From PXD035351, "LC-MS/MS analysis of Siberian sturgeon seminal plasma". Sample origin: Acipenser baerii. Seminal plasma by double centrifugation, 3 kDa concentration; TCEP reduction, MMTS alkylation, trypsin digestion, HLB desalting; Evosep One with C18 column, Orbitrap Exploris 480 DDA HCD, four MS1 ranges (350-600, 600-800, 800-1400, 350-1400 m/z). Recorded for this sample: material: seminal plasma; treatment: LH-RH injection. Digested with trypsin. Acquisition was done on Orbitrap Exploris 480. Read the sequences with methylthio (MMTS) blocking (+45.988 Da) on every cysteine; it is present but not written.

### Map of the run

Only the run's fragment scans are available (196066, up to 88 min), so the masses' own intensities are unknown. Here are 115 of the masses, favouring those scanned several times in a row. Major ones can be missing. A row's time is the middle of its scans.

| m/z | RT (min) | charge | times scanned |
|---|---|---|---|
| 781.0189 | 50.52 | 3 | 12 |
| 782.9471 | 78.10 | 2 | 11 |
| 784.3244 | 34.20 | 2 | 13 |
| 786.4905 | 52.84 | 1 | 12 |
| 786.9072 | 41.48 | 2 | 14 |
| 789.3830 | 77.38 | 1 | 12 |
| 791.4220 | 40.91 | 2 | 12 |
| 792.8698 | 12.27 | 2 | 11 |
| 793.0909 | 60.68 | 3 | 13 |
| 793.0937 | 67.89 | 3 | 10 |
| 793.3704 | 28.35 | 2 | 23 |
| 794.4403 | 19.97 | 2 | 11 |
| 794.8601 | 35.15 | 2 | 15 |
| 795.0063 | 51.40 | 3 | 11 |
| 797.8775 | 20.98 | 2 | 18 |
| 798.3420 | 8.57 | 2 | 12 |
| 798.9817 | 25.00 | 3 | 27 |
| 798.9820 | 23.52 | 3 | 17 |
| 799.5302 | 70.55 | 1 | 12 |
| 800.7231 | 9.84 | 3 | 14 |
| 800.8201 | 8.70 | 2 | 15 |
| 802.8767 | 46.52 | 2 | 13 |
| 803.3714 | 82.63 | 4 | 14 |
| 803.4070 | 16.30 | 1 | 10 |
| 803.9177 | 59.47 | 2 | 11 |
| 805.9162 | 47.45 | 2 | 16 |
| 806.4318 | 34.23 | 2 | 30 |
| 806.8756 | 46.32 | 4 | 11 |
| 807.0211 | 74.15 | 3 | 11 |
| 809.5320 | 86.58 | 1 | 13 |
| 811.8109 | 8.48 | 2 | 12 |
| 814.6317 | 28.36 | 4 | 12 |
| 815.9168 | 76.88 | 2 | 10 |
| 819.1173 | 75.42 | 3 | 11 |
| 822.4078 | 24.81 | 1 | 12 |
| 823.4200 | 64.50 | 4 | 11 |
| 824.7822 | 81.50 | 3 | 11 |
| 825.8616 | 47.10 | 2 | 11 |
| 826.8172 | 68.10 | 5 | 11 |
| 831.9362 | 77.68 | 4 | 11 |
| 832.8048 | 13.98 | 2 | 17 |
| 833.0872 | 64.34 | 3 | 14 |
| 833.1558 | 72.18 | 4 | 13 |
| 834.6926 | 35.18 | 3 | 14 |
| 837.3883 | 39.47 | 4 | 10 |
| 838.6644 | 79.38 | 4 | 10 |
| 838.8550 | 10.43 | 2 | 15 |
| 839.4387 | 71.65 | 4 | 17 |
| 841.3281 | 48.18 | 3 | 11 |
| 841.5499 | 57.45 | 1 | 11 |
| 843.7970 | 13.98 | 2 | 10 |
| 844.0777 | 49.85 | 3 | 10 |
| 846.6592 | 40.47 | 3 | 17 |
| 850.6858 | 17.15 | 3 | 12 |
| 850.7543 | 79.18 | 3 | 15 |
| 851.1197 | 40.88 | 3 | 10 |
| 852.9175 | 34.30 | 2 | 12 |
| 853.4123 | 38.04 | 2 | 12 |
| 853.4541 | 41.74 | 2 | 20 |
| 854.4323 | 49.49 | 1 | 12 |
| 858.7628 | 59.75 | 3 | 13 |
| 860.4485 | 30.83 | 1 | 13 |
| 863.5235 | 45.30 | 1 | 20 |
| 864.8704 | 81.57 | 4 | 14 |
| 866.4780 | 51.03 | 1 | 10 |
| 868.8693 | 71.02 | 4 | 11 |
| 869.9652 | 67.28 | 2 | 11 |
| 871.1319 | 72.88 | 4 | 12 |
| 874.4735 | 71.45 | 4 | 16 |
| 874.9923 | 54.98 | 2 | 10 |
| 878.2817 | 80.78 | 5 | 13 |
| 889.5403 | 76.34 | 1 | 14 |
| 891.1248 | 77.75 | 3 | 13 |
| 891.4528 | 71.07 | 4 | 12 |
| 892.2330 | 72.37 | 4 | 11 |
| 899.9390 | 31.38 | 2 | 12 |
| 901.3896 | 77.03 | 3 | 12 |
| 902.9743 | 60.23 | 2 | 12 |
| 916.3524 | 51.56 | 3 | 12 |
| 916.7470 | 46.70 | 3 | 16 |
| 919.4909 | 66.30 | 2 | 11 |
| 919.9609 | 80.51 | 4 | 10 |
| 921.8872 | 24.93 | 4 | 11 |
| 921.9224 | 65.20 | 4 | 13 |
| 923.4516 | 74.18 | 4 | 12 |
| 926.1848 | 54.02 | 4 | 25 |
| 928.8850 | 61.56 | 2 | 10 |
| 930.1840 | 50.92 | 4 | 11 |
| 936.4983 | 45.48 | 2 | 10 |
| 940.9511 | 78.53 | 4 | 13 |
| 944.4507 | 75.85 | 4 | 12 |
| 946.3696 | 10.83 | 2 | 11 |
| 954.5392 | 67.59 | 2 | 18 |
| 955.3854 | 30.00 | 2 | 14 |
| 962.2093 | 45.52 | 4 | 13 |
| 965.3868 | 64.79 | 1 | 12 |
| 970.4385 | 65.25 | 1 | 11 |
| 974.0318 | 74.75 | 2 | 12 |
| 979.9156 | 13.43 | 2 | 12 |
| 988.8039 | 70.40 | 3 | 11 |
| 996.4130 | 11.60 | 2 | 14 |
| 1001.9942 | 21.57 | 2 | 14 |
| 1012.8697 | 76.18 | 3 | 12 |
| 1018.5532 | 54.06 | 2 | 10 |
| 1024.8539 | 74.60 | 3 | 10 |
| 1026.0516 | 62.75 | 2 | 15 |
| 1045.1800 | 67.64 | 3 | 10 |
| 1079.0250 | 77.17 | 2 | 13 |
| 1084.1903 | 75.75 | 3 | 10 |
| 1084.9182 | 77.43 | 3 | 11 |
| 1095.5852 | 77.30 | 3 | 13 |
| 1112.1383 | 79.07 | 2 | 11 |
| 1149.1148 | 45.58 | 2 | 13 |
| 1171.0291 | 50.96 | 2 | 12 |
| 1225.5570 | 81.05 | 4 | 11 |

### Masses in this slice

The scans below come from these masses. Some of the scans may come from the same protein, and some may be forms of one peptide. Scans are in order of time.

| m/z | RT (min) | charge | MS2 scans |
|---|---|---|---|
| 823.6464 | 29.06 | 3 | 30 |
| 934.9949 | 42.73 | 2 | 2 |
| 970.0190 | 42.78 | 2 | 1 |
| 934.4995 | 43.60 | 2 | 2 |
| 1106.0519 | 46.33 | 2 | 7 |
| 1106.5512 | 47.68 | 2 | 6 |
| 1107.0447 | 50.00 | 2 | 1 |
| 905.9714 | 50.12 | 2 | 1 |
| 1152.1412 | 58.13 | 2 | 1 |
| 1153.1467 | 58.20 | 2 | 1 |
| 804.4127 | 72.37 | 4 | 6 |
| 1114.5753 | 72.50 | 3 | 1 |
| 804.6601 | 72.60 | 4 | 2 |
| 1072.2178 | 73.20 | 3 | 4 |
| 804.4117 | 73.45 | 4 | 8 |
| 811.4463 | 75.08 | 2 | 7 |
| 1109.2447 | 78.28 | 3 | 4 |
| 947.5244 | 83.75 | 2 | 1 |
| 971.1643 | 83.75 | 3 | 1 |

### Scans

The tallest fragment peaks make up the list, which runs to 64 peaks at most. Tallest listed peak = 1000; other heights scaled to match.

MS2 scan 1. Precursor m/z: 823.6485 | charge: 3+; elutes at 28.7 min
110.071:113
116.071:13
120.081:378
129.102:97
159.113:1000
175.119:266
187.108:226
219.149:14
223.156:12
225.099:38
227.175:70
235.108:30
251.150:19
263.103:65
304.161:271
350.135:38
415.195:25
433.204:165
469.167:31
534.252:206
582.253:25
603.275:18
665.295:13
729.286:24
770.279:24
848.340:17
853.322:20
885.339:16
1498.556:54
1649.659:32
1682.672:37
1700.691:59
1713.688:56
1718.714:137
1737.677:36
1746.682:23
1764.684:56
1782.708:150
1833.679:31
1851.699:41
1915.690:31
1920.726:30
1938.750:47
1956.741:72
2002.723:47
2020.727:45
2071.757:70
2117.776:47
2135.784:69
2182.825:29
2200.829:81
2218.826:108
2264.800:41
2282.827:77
Best candidate: unknown

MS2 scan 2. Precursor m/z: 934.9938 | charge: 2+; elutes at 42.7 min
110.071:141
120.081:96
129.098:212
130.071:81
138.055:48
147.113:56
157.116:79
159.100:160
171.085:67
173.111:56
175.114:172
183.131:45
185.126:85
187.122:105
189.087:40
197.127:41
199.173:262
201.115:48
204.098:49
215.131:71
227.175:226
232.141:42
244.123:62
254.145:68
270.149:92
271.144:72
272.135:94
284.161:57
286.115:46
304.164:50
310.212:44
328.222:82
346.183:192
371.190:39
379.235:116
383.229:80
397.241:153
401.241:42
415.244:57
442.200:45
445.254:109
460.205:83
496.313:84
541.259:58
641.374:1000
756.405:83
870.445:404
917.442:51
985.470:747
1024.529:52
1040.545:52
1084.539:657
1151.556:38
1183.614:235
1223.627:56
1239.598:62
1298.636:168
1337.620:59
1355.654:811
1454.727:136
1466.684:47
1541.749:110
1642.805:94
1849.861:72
Best candidate: LITSVGDVVN[Deamidated]NDPVVGNR
Match probability: 98%
Next best: none close
Annotation: {"internal TS": 189.087, "internal PV": 197.127, "b2+": 227.175, "y2-NH3+": 272.135, "b3-H2O+": 310.212, "b3+": 328.222, "y3+": 346.183, "internal VGDV": 371.190, "b4-H2O+": 397.241, "internal ITSV": 401.241, "y4+": 445.254, "b5-H2O+": 496.313, "y6+": 641.374, "y7+": 756.405, "y8+": 870.445, "y9+": 985.470, "y10+": 1084.539, "y11+": 1183.614, "y12+": 1298.636, "y13+": 1355.654, "y14+": 1454.727, "y15+": 1541.749, "y16+": 1642.805}

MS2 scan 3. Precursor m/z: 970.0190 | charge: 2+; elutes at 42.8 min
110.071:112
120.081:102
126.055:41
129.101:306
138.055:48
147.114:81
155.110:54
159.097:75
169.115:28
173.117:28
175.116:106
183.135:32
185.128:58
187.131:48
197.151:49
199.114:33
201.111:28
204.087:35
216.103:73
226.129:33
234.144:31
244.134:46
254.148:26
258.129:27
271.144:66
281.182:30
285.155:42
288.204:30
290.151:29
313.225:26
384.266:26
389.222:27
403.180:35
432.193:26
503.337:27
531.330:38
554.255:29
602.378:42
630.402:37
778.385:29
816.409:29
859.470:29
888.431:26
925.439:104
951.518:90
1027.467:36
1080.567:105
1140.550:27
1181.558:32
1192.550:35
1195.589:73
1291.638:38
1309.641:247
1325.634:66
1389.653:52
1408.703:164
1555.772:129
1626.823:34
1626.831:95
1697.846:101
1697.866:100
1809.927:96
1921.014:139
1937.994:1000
Best candidate: KIAAFVNDESFIRDVSK
Match probability: 99%
Next best: none close
Annotation: {"F immonium": 120.081, "y1-H2O+": 129.101, "y1+": 147.114, "y2+": 234.144, "internal AAF": 290.151, "b3+": 313.225, "b4+": 384.266, "internal AAFV": 389.222, "a5+": 503.337, "b5+": 531.330, "b6+": 630.402, "y13++": 778.385, "b8+": 859.470, "y8+": 951.518, "y9+": 1080.567, "y10+": 1195.589, "y11-H2O+": 1291.638, "y11+": 1309.641, "y12+": 1408.703, "y13+": 1555.772, "y14+": 1626.823, "y15+": 1697.846}

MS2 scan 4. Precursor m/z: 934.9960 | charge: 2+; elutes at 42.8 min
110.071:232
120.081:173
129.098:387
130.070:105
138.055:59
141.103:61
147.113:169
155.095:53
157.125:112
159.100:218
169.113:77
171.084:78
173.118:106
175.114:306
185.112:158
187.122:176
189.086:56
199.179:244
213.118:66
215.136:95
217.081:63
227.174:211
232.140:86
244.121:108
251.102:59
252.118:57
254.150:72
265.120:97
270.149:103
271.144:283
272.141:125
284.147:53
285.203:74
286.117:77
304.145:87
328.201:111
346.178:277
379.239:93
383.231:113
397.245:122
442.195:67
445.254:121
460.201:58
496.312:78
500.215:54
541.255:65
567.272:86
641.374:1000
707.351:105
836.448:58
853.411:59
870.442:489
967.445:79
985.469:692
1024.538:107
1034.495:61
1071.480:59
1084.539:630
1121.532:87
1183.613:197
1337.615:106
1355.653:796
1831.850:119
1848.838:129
Same precursor as scan 2 and at about the same time. The peaks in common include that scan's y3+, y4+, y6+, y8+, y9+, y10+, y11+ and y13+.
Best candidate: LITSVGDVVN[Deamidated]NDPVVGNR
Match probability: 99%
Next best: none close
Annotation: {"internal TS": 189.086, "a2+": 199.179, "b2+": 227.174, "y3+": 346.178, "b4-H2O+": 397.245, "y4+": 445.254, "b5-H2O+": 496.312, "y6+": 641.374, "y8-NH3+": 853.411, "y8+": 870.442, "y9-H2O+": 967.445, "y9+": 985.469, "y10+": 1084.539, "y11+": 1183.613, "y13+": 1355.653}

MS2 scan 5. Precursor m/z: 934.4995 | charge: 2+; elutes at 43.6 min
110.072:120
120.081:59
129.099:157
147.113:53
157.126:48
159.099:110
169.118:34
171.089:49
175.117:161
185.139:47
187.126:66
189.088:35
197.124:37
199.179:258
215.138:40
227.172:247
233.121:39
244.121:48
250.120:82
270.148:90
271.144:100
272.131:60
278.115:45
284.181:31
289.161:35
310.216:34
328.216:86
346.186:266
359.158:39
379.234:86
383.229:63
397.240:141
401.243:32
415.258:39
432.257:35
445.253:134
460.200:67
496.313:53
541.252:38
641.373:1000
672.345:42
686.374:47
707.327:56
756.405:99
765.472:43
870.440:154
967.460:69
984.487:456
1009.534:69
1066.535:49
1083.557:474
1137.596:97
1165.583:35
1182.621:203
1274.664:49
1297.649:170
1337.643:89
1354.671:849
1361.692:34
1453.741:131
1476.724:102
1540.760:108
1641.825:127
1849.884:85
Compared with scan 2, the neutral mass is about 0.99 Da lighter. Recurring here: that scan's b2+, y3+, y4+, y6+, y7+ and y8+. Moved by the same mass: that scan's y9+ to 984.487, y10+ to 1083.557, y11+ to 1182.621, y12+ to 1297.649, y13+ to 1354.671.
Best candidate: LITSVGDVVNNDPVVGNR
Match probability: 99%
Next best: none close
Annotation: {"y1+": 175.117, "internal TS": 189.088, "a2+": 199.179, "internal IT": 215.138, "b2+": 227.172, "y2-NH3+": 272.131, "y2+": 289.161, "b3-H2O+": 310.216, "y3+": 346.186, "internal SVGD": 359.158, "b4-H2O+": 397.240, "internal ITSV": 401.243, "b4+": 415.258, "y4+": 445.253, "b5-H2O+": 496.313, "y6+": 641.373, "b7+": 686.374, "y7+": 756.405, "y8+": 870.440, "y9-NH3+": 967.460, "y9+": 984.487, "y10-NH3+": 1066.535, "y10+": 1083.557, "y11-NH3+": 1165.583, "y11+": 1182.621, "y12+": 1297.649, "y13-NH3+": 1337.643, "y13+": 1354.671, "y14+": 1453.741, "y15+": 1540.760, "y16+": 1641.825}

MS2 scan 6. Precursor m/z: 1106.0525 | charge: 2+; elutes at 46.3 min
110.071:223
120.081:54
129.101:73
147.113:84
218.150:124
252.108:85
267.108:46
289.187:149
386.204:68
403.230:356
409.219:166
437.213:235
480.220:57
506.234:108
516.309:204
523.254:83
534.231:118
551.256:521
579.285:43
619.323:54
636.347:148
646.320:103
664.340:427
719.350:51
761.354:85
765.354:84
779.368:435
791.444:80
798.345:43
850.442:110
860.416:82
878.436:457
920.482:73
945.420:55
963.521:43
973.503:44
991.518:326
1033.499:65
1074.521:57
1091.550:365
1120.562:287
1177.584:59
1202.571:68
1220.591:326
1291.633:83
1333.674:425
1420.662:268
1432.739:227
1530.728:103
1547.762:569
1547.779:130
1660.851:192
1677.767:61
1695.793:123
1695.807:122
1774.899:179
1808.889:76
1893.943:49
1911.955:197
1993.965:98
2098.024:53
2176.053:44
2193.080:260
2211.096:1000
Best candidate: LGEHNIDVLEGNEQFINAAK
Match probability: 99%
Next best: none close
Annotation: {"H immonium": 110.071, "F immonium": 120.081, "y1-H2O+": 129.101, "y1+": 147.113, "y2+": 218.150, "internal HN": 252.108, "internal EH": 267.108, "y3+": 289.187, "y4-NH3+": 386.204, "y4+": 403.230, "a4+": 409.219, "b4+": 437.213, "internal HNID": 480.220, "y5+": 516.309, "b5-NH3+": 534.231, "b5+": 551.256, "a6+": 636.347, "b12++": 646.320, "b6+": 664.340, "b7-H2O+": 761.354, "b7+": 779.368, "y7+": 791.444, "a8+": 850.442, "b8+": 878.436, "y8+": 920.482, "a9+": 963.521, "b9-H2O+": 973.503, "b9+": 991.518, "y10-NH3+": 1074.521, "y10+": 1091.550, "b10+": 1120.562, "b11+": 1177.584, "y11-H2O+": 1202.571, "y11+": 1220.591, "b12+": 1291.633, "y12+": 1333.674, "b13+": 1420.662, "y13+": 1432.739, "b14-H2O+": 1530.728, "y14+": 1547.762, "y15+": 1660.851, "b15+": 1695.793, "y16+": 1774.899, "b16+": 1808.889, "y17-H2O+": 1893.943, "y17+": 1911.955, "b18+": 1993.965, "y19+": 2098.024, "precursor+": 2211.096}

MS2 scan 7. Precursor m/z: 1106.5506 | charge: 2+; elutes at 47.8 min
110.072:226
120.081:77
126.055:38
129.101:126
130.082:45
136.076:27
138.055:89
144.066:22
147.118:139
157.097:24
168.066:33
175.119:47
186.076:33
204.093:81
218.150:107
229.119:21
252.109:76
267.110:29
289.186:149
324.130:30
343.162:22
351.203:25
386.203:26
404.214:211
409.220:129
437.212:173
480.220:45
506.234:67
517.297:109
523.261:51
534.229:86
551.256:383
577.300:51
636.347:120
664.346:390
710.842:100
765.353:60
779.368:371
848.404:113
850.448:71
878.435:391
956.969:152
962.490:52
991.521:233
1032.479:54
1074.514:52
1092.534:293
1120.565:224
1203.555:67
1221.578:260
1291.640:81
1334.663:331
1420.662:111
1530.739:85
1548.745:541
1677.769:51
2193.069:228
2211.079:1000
Relative to scan 6, the neutral mass is about 1.00 Da heavier. Shared peaks include scan 6's b7+, b8+, b9+, b10+, b12+, b13+, y2+ and y3+. Shifted by that mass: that scan's y5+ to 517.297, y10+ to 1092.534, y11+ to 1221.578, y12+ to 1334.663.
Best candidate: LGEHNIDVLEGNEQFIN[Deamidated]AAK
Match probability: 99%
Next best: none close
Annotation: {"H immonium": 110.072, "F immonium": 120.081, "y1-H2O+": 129.101, "y2+": 218.150, "internal ID": 229.119, "internal HN": 252.109, "internal EH": 267.110, "y3+": 289.186, "internal GEH": 324.130, "internal NID": 343.162, "y4-H2O+": 386.203, "y4+": 404.214, "a4+": 409.220, "b4+": 437.212, "internal HNID": 480.220, "y5+": 517.297, "a5+": 523.261, "b5-NH3+": 534.229, "b5+": 551.256, "a6+": 636.347, "b6+": 664.346, "b13++": 710.842, "b7+": 779.368, "b15++": 848.404, "b8+": 878.435, "y17++": 956.969, "b9+": 991.521, "y10-H2O+": 1074.514, "y10+": 1092.534, "b10+": 1120.565, "y11-H2O+": 1203.555, "y11+": 1221.578, "b12+": 1291.640, "y12+": 1334.663, "b13+": 1420.662, "b14-H2O+": 1530.739, "b14+": 1548.745, "b15-H2O+": 1677.769}

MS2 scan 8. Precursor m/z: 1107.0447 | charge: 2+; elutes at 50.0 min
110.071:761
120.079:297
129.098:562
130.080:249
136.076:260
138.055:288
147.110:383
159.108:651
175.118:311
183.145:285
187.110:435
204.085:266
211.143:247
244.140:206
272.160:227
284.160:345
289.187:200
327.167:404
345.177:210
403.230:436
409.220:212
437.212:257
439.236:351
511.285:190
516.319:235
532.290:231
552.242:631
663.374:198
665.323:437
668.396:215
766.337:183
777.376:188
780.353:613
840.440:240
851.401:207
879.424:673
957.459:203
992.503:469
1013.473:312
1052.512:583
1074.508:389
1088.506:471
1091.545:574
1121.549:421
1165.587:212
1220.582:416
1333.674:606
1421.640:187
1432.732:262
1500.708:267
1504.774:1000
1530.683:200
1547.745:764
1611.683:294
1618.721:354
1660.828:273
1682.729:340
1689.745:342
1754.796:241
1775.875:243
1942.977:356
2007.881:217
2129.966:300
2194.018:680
Best candidate: LGEHN[Deamidated]IDVLEGNEQFINAAK via the M+1 peak
Match probability: 90%
Next best: none close
Annotation: {"H immonium": 110.071, "F immonium": 120.079, "a3+": 272.160, "y3+": 289.187, "y4+": 403.230, "a4+": 409.220, "b4+": 437.212, "y5+": 516.319, "b5+": 552.242, "y6+": 663.374, "b6+": 665.323, "b7+": 780.353, "b8+": 879.424, "b9+": 992.503, "y10-NH3+": 1074.508, "y10+": 1091.545, "b10+": 1121.549, "y11+": 1220.582, "y12+": 1333.674, "b13+": 1421.640, "y13+": 1432.732, "y14+": 1547.745, "y15+": 1660.828, "y16+": 1775.875}

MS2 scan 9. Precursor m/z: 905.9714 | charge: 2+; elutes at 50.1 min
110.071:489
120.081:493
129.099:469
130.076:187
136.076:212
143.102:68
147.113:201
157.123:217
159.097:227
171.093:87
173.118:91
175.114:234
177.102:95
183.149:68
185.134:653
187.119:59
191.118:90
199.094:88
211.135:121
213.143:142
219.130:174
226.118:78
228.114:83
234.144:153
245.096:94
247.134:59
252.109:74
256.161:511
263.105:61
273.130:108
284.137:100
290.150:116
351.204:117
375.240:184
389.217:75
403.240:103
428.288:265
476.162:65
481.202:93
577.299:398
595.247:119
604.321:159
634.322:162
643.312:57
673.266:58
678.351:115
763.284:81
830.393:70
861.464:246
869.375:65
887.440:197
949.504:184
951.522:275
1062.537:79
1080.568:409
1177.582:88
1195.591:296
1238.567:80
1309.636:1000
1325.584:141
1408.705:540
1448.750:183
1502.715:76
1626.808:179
Relative to scan 3, the neutral mass is about 128.10 Da lighter. The peaks in common include scan 3's y1+, y2+, y8+, y9+, y10+, y11+, y12+ and y14+. Shifted by that mass: that scan's b5+ to 403.240 (b4+ here).
Best candidate: IAAFVNDESFIRDVSK
Match probability: 99%
Next best: none close
Annotation: {"F immonium": 120.081, "y1+": 147.113, "y2+": 234.144, "b3+": 256.161, "internal AAF": 290.150, "a4+": 375.240, "internal AAFV": 389.217, "b4+": 403.240, "y8+": 951.522, "y9+": 1080.568, "y10-H2O+": 1177.582, "y10+": 1195.591, "y11+": 1309.636, "y12+": 1408.705, "y14+": 1626.808}

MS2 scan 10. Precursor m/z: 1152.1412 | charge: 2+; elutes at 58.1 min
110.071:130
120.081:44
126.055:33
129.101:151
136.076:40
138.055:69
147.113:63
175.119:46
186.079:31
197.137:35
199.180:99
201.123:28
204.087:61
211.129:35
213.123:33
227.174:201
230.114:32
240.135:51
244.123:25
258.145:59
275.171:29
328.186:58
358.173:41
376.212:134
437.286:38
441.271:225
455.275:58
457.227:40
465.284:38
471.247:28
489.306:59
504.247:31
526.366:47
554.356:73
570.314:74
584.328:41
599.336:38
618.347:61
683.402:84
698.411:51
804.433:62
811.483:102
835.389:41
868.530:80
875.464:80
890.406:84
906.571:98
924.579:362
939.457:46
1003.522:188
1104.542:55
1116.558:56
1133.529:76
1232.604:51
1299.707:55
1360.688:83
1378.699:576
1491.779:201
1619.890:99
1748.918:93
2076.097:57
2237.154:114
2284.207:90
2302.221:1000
Best candidate: ILVDIEKLPYDKAWEITQK via the M+1 peak
Match probability: 99%
Next best: none close
Annotation: {"y1-H2O+": 129.101, "Y immonium": 136.076, "y1+": 147.113, "a2+": 199.180, "b2+": 227.174, "internal TQ": 230.114, "y2-NH3+": 258.145, "y2+": 275.171, "internal LVD": 328.186, "y3+": 376.212, "b4+": 441.271, "internal VDIE": 457.227, "y4+": 489.306, "internal PYDK": 504.247, "b5+": 554.356, "b10-NH3++": 584.328, "y5+": 618.347, "b6+": 683.402, "y6+": 804.433, "b7+": 811.483, "y7+": 875.464, "b8-H2O+": 906.571, "b8+": 924.579, "b11+": 1299.707, "y11-H2O+": 1360.688, "y11+": 1378.699, "y12+": 1491.779, "y13+": 1619.890, "y14+": 1748.918, "y17+": 2076.097}

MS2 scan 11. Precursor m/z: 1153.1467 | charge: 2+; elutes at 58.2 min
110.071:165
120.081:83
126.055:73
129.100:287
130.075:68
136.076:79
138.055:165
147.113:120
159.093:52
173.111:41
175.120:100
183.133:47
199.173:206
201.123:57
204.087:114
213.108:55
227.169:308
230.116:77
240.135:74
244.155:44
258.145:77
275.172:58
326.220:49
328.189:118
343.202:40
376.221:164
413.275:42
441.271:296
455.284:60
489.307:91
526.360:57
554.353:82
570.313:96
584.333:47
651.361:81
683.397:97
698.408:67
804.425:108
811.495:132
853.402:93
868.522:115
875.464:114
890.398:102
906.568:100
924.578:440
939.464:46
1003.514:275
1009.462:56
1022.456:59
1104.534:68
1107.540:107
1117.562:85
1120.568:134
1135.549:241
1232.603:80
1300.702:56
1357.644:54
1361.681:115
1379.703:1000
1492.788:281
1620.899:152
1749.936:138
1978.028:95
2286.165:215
Best candidate: ILVDIEKLPYDKAWEITQK via the M+3 peak
Match probability: 99%
Next best: none close
Annotation: {"Y immonium": 136.076, "y1+": 147.113, "W immonium": 159.093, "y2-NH3+": 258.145, "y2+": 275.172, "internal LVD": 328.189, "y3+": 376.221, "a4+": 413.275, "b4+": 441.271, "y4+": 489.307, "a5+": 526.360, "b5+": 554.353, "b10-NH3++": 584.333, "b6+": 683.397, "y6+": 804.425, "b7+": 811.495, "y7+": 875.464, "b8-H2O+": 906.568, "b8+": 924.578, "y11-NH3+": 1361.681}

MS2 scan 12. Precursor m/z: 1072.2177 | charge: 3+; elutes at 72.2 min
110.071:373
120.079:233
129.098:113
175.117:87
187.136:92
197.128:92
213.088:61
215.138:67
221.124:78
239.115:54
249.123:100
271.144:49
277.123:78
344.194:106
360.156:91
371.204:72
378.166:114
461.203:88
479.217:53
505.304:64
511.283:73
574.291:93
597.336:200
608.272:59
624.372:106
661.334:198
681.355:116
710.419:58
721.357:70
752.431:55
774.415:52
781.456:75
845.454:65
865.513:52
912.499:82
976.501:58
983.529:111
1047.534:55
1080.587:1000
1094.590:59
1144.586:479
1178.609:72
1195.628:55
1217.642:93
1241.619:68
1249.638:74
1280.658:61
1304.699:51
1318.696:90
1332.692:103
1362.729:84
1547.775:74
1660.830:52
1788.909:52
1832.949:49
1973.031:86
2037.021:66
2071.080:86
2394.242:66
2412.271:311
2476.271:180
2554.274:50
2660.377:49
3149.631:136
Best candidate: ITFETFPDKVAIQLNDTHPAMAIPELM[Oxidation]R
Match probability: 35%
Next best: none close
Annotation: {"H immonium": 110.071, "F immonium": 120.079, "y1+": 175.117, "b2-H2O+": 197.128, "b2+": 215.138, "b3-H2O+": 344.194, "internal FPD": 360.156, "internal TFE": 378.166, "internal TFPD": 461.203, "internal TFET": 479.217, "internal PDKVA": 511.283, "b5-H2O+": 574.291, "y5-CH4SO+": 597.336, "internal PDKVAI": 624.372, "y5+": 661.334, "y6-CH4SO+": 710.419, "b6-H2O+": 721.357, "y6+": 774.415, "y7-CH4SO+": 781.456, "y7+": 845.454, "y8-CH4SO+": 912.499, "y8+": 976.501, "y9-CH4SO+": 983.529, "y9+": 1047.534, "y10-CH4SO+": 1080.587, "y10+": 1144.586, "b10+": 1178.609, "y11-CH4SO+": 1217.642, "b11+": 1249.638, "y12-CH4SO+": 1318.696, "b12+": 1362.729, "y16-CH4SO+": 1788.909, "b16+": 1832.949, "y18-CH4SO+": 1973.031, "y18+": 2037.021, "y22-CH4SO+": 2412.271, "y22+": 2476.271, "b23+": 2554.274, "y24-CH4SO+": 2660.377}

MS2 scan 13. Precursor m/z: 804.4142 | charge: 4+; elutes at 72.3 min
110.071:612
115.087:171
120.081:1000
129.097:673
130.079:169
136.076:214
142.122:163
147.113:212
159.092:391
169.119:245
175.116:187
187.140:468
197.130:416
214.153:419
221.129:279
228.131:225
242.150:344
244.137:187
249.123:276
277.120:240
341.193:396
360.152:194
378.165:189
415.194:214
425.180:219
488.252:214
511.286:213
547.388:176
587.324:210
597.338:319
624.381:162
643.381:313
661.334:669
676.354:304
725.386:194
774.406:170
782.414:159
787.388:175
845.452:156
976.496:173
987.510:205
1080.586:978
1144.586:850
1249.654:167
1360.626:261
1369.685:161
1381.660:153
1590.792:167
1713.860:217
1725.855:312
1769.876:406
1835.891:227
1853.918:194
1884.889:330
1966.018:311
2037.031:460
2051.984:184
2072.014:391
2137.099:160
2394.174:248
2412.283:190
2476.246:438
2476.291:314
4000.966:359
Best candidate: ITFETFPDKVAIQLNDTHPAMAIPELM[Oxidation]R
Match probability: 35%
Next best: none close
Annotation: {"H immonium": 110.071, "F immonium": 120.081, "y1+": 175.116, "b2-H2O+": 197.130, "internal TFE": 378.165, "internal FPDK": 488.252, "internal PDKVA": 511.286, "y5-CH4SO+": 597.338, "y5+": 661.334, "y6+": 774.406, "y7+": 845.452, "y8+": 976.496, "y10-CH4SO+": 1080.586, "y10+": 1144.586, "b11+": 1249.654, "y16-NH3+": 1835.891, "y17+": 1966.018, "y18+": 2037.031, "y22-CH4SO+": 2412.283, "y22+": 2476.291}

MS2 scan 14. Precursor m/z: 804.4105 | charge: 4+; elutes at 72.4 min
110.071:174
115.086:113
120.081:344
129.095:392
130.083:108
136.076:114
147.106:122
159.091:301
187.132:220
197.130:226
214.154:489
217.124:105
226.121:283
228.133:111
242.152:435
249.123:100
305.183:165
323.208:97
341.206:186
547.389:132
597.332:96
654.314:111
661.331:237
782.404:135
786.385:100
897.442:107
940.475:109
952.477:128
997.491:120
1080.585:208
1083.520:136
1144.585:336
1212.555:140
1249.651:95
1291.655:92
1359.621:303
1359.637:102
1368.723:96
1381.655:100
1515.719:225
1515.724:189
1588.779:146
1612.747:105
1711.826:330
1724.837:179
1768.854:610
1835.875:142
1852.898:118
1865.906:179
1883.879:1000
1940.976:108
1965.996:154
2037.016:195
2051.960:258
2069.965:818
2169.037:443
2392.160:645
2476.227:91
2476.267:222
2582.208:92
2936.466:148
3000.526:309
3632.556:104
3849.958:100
Best candidate: ITFETFPDKVAIQLNDTHPAMAIPELM[Oxidation]R
Match probability: 35%
Next best: none close
Annotation: {"H immonium": 110.071, "F immonium": 120.081, "b2-H2O+": 197.130, "y5-CH4SO+": 597.332, "y5+": 661.331, "y10-CH4SO+": 1080.585, "y10+": 1144.585, "b11+": 1249.651, "y15+": 1724.837, "y16-NH3+": 1835.875, "y16+": 1852.898, "y17+": 1965.996, "y18+": 2037.016, "y22+": 2476.267, "y26+": 3000.526}

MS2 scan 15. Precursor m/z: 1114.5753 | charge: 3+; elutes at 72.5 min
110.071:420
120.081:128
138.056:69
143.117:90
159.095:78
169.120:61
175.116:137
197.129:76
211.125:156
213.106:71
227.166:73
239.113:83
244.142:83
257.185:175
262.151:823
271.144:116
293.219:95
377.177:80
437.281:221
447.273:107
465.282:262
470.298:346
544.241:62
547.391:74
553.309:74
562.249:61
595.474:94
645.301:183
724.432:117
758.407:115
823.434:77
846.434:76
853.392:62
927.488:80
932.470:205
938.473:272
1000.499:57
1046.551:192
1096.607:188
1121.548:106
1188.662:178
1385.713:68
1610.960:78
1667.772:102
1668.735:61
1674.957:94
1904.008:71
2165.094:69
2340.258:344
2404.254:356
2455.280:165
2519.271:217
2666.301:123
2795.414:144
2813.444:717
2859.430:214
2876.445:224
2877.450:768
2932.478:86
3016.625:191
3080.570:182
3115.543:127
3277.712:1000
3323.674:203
Best candidate: IITHPNFNGNTLDNDIM[Dioxidation]LIKLSSPATLNSR
Match probability: 35%
Next best: none close
Annotation: {"H immonium": 110.071, "F immonium": 120.081, "y1+": 175.116, "y2-H2O+": 244.142, "y2+": 262.151, "b4-H2O+": 447.273, "b4+": 465.282, "y7+": 758.407, "b7+": 823.434, "y9+": 932.470, "y23+": 2519.271, "y24+": 2666.301, "y26-H2O+": 2859.430, "y26+": 2877.450, "b28+": 3080.570, "y28+": 3115.543}

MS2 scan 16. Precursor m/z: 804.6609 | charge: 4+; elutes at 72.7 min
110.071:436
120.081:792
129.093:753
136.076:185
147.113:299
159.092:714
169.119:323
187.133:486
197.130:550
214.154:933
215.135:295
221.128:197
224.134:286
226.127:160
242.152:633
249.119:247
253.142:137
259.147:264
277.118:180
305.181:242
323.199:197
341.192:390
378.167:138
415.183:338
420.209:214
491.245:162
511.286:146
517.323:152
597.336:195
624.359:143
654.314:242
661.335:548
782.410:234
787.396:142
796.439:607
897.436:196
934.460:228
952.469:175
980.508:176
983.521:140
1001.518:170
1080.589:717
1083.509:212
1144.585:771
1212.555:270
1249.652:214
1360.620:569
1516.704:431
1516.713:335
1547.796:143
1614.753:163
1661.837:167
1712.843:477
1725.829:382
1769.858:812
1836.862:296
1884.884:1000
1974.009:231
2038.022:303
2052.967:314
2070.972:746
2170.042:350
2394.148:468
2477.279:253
Best candidate: ITFETFPDKVAIQLN[Deamidated]DTHPAMAIPELM[Oxidation]R
Match probability: 40%
Next best: ITFETFPDKVAIQLNDTHPAMAIPELM[Oxidation]R via the M+1 peak - 30%; ITFETFPDKVAIQ[Deamidated]LNDTHPAMAIPELM[Oxidation]R - 5%
Annotation (best match): {"H immonium": 110.071, "F immonium": 120.081, "b2-H2O+": 197.130, "b2+": 215.135, "internal TFE": 378.167, "b4+": 491.245, "internal PDKVA": 511.286, "y5-CH4SO+": 597.336, "y5+": 661.335, "y10-CH4SO+": 1080.589, "y10+": 1144.585, "b11+": 1249.652, "y15-CH4SO+": 1661.837, "y15+": 1725.829, "y16-NH3+": 1836.862, "y18-CH4SO+": 1974.009, "y18+": 2038.022, "y22+": 2477.279}

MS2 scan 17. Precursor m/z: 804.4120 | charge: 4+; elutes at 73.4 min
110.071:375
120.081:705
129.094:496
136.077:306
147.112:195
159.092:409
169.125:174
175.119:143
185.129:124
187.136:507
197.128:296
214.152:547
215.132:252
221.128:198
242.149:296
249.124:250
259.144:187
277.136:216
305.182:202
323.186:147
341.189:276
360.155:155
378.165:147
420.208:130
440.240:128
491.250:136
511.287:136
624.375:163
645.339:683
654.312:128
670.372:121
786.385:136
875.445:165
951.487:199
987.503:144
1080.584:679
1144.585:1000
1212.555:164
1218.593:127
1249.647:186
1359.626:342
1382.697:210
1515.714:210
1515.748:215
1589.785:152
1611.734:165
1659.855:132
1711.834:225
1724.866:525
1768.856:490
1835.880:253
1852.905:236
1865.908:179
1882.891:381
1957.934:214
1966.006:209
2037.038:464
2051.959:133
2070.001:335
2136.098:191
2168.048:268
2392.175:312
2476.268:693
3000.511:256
Best candidate: ITFETFPDKVAIQLNDTHPAM[Oxidation]AIPELMR
Match probability: 40%
Next best: none close
Annotation: {"H immonium": 110.071, "F immonium": 120.081, "y1+": 175.119, "b2-H2O+": 197.128, "internal FPD": 360.155, "internal TFE": 378.165, "b4+": 491.250, "internal PDKVA": 511.287, "internal PDKVAI": 624.375, "y5+": 645.339, "y10-CH4SO+": 1080.584, "y10+": 1144.585, "b11+": 1249.647, "y12+": 1382.697, "y16-NH3+": 1835.880, "y16+": 1852.905, "y17+": 1966.006, "y18+": 2037.038, "y19+": 2136.098, "y22+": 2476.268, "y26+": 3000.511}

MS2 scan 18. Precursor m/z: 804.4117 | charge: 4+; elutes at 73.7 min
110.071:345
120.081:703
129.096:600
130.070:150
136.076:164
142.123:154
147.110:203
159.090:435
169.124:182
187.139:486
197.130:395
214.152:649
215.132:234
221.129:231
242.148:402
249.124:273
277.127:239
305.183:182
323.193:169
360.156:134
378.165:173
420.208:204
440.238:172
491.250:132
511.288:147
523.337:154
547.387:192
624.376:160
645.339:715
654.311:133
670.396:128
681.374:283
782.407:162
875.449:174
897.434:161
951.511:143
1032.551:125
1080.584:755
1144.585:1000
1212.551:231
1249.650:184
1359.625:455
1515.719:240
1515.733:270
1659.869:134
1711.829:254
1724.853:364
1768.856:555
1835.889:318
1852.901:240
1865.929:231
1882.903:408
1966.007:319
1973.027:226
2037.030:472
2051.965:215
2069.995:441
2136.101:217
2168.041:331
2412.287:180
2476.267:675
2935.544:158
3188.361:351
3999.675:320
Best candidate: ITFETFPDKVAIQLNDTHPAM[Oxidation]AIPELMR
Match probability: 40%
Next best: none close
Annotation: {"H immonium": 110.071, "F immonium": 120.081, "b2-H2O+": 197.130, "internal FPD": 360.156, "internal TFE": 378.165, "b4+": 491.250, "internal PDKVA": 511.288, "internal PDKVAI": 624.376, "y5+": 645.339, "y10-CH4SO+": 1080.584, "y10+": 1144.585, "b11+": 1249.650, "y15+": 1724.853, "y16-NH3+": 1835.889, "y16+": 1852.901, "y17+": 1966.007, "y18-CH4SO+": 1973.027, "y18+": 2037.030, "y19+": 2136.101, "y22-CH4SO+": 2412.287, "y22+": 2476.267}

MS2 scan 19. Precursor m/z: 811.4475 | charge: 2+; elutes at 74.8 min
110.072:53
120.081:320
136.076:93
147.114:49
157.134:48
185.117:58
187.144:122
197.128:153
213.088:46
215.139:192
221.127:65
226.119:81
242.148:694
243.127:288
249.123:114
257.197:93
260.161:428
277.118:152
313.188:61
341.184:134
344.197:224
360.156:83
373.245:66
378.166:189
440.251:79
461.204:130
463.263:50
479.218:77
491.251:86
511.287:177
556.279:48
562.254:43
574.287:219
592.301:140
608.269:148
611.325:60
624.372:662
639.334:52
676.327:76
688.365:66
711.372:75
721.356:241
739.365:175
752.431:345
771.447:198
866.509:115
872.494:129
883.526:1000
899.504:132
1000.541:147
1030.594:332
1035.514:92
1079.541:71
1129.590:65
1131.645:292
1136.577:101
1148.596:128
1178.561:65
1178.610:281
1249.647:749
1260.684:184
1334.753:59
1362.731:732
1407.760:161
Best candidate: ITFETFPDKVAIQL
Match probability: 99%
Next best: none close
Annotation: {"F immonium": 120.081, "a2+": 187.144, "b2-H2O+": 197.128, "internal PD": 213.088, "b2+": 215.139, "internal TF-CO": 221.127, "y2-H2O+": 242.148, "internal TF": 249.123, "y2+": 260.161, "internal FE": 277.118, "internal AIQ": 313.188, "internal PDK": 341.184, "b3-H2O+": 344.197, "internal FPD": 360.156, "y3+": 373.245, "internal TFE": 378.166, "internal PDKV": 440.251, "internal TFPD": 461.204, "internal TFET": 479.218, "b4+": 491.251, "internal PDKVA": 511.287, "b5-H2O+": 574.287, "b5+": 592.301, "internal PDKVAI": 624.372, "a6+": 711.372, "b6-H2O+": 721.356, "b6+": 739.365, "y8+": 883.526, "y9+": 1030.594, "b9+": 1079.541, "y10+": 1131.645, "b10+": 1178.610, "b11+": 1249.647, "y11+": 1260.684, "b12+": 1362.731, "y12+": 1407.760}

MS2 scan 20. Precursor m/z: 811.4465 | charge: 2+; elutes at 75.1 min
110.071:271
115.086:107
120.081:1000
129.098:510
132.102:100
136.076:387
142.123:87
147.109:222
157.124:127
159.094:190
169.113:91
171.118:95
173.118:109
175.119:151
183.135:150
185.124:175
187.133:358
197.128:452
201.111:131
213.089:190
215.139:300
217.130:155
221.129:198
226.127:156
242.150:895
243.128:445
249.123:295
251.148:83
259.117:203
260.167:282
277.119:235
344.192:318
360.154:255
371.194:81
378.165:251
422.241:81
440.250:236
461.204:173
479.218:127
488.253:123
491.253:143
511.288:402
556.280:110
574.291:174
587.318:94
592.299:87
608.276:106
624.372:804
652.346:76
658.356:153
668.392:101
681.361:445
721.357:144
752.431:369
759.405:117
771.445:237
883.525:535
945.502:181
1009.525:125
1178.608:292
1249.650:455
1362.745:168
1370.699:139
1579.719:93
Same precursor as scan 19 and at about the same time. Shared peaks include scan 19's b2+, b4+, b5+, b10+, b11+, b12+ and y8+.
Best candidate: ITFETFPDKVAIQL
Match probability: 99%
Next best: none close
Annotation: {"F immonium": 120.081, "y1+": 132.102, "b2-H2O+": 197.128, "b2+": 215.139, "y2-H2O+": 242.150, "internal FPD": 360.154, "internal TFE": 378.165, "internal PDKV": 440.250, "internal TFPD": 461.204, "internal TFET": 479.218, "internal FPDK": 488.253, "b4+": 491.253, "internal PDKVA": 511.288, "b5-H2O+": 574.291, "b5+": 592.299, "internal PDKVAI": 624.372, "b6-H2O+": 721.357, "y8+": 883.525, "b10+": 1178.608, "b11+": 1249.650, "b12+": 1362.745}

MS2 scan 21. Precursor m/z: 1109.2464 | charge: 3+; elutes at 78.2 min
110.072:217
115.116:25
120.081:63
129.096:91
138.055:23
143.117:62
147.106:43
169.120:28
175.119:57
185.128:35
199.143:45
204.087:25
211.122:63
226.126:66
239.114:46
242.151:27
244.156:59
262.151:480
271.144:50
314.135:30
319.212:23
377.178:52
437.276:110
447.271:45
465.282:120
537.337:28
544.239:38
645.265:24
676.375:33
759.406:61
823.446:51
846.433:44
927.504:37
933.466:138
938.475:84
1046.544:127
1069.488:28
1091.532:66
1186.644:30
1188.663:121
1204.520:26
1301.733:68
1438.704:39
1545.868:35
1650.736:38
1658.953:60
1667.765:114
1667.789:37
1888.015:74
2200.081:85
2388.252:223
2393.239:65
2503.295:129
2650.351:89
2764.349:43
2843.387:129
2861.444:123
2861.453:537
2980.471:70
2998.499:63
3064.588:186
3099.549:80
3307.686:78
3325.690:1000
Best candidate: IITHPNFNGNTLDNDIM[Oxidation]LIKLSSPATLNSR
Match probability: 40%
Next best: none close
Annotation: {"H immonium": 110.072, "F immonium": 120.081, "y1+": 175.119, "y2+": 262.151, "b4-H2O+": 447.271, "b4+": 465.282, "b6+": 676.375, "b7+": 823.446, "b10-NH3+": 1091.532, "y23+": 2503.295, "y24+": 2650.351, "y26+": 2861.444, "y27-H2O+": 2980.471, "y27+": 2998.499, "b28+": 3064.588, "y28+": 3099.549}

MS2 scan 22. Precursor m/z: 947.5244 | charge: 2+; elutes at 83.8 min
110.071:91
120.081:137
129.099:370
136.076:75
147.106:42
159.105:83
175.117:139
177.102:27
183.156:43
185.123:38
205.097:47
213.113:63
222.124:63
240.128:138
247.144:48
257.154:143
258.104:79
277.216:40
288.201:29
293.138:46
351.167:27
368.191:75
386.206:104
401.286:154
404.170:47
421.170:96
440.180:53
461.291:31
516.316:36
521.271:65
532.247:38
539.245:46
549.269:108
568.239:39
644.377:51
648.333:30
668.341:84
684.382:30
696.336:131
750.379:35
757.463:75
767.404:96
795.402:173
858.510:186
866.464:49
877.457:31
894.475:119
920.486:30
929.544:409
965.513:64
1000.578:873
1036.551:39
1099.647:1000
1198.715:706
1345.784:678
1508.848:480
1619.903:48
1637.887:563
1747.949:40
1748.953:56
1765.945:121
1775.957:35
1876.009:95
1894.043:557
Best candidate: KQEYFVVAATLQDIIR
Match probability: 99%
Next best: none close
Annotation: {"F immonium": 120.081, "Y immonium": 136.076, "y1+": 175.117, "internal FV": 247.144, "y2+": 288.201, "b3-H2O+": 368.191, "b3+": 386.206, "y3+": 401.286, "internal QEY": 421.170, "internal EYF": 440.180, "y4+": 516.316, "a4+": 521.271, "b4-NH3+": 532.247, "b4+": 549.269, "internal QEYF": 568.239, "y5+": 644.377, "a5+": 668.341, "b5+": 696.336, "y6+": 757.463, "a6+": 767.404, "b6+": 795.402, "y7+": 858.510, "b7-NH3+": 877.457, "b7+": 894.475, "y8+": 929.544, "b8+": 965.513, "y9+": 1000.578, "b9+": 1036.551, "y10+": 1099.647, "y11+": 1198.715, "y12+": 1345.784, "y13+": 1508.848, "y14-H2O+": 1619.903, "y14+": 1637.887, "y15-H2O+": 1747.949, "y15-H2O+ isotope": 1748.953, "y15+": 1765.945, "precursor+": 1894.043}

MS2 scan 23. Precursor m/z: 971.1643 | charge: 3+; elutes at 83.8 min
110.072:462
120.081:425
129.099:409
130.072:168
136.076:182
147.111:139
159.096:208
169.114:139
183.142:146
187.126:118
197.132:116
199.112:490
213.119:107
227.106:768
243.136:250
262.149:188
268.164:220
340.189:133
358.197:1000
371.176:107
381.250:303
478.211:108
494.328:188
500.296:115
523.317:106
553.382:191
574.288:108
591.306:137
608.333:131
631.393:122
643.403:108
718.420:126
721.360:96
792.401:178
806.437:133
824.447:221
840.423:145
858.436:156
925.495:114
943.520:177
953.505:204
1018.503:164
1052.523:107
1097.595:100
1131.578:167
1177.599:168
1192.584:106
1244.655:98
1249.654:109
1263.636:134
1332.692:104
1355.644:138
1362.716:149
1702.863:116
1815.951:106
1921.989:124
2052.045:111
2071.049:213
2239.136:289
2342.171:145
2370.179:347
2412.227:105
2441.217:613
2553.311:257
Best candidate: ITFETFPDKVAIQLNDTHPAMAIPEL
Match probability: 90%
Next best: none close
Annotation: {"H immonium": 110.072, "F immonium": 120.081, "y2-H2O+": 243.136, "y3-H2O+": 340.189, "y3+": 358.197, "internal PAMA": 371.176, "b5-H2O+": 574.288, "b6-H2O+": 721.360, "y16-H2O++": 858.436, "b11+": 1249.654, "b18+": 2071.049, "b20+": 2239.136, "a21+": 2342.171, "b21+": 2370.179, "b22+": 2441.217}

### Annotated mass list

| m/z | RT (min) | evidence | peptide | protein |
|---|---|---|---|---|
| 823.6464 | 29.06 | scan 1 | not assigned | - |
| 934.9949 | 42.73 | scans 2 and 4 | LITSVGDVVN[Deamidated]NDPVVGNR | PYGL |
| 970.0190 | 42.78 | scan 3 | KIAAFVNDESFIRDVSK | PYGL |
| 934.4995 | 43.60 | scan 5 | LITSVGDVVNNDPVVGNR | PYGL |
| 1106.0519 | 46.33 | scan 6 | LGEHNIDVLEGNEQFINAAK | Trypsin (P00761) of Sus scrofa, a contaminant |
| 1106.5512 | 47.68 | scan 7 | LGEHNIDVLEGNEQFIN[Deamidated]AAK | Trypsin (P00761) of Sus scrofa, a contaminant |
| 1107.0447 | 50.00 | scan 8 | LGEHN[Deamidated]IDVLEGNEQFINAAK via the M+1 peak | Trypsin (P00761) of Sus scrofa, a contaminant |
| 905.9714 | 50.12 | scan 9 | IAAFVNDESFIRDVSK | PYGL |
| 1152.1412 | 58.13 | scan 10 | ILVDIEKLPYDKAWEITQK via the M+1 peak | PYGL |
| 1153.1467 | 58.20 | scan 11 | ILVDIEKLPYDKAWEITQK via the M+3 peak | PYGL |
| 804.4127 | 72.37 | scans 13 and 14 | ITFETFPDKVAIQLNDTHPAMAIPELM[Oxidation]R (only a guess) | PYGL, if the peptide is right |
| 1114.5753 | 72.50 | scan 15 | IITHPNFNGNTLDNDIM[Dioxidation]LIKLSSPATLNSR (only a guess) | Trypsin (P00761) of Sus scrofa, a contaminant, if the peptide is right |
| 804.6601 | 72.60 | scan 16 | ITFETFPDKVAIQLN[Deamidated]DTHPAMAIPELM[Oxidation]R (only a guess) | PYGL, if the peptide is right |
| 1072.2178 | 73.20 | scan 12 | ITFETFPDKVAIQLNDTHPAMAIPELM[Oxidation]R (only a guess) | PYGL, if the peptide is right |
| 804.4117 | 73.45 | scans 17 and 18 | ITFETFPDKVAIQLNDTHPAM[Oxidation]AIPELMR (only a guess) | PYGL, if the peptide is right |
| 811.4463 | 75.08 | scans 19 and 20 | ITFETFPDKVAIQL | PYGL |
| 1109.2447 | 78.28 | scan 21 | IITHPNFNGNTLDNDIM[Oxidation]LIKLSSPATLNSR (only a guess) | Trypsin (P00761) of Sus scrofa, a contaminant, if the peptide is right |
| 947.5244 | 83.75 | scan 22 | KQEYFVVAATLQDIIR | PYGL |
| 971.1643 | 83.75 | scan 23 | ITFETFPDKVAIQLNDTHPAMAIPEL | PYGL |

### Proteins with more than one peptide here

- Scans 2, 3, 4, 5, 9, 10, 11, 19, 20, 22 and 23: 7 peptides of Alpha-1,4 glucan phosphorylase (PYGL, A0AAD8CXU4, Acipenser oxyrinchus). These scans cover residues 295-310, 320-345, 348-366, 516-532 and 618-635 of its 856 residues. Scans 12, 13, 14, 16, 17 and 18 may belong here too.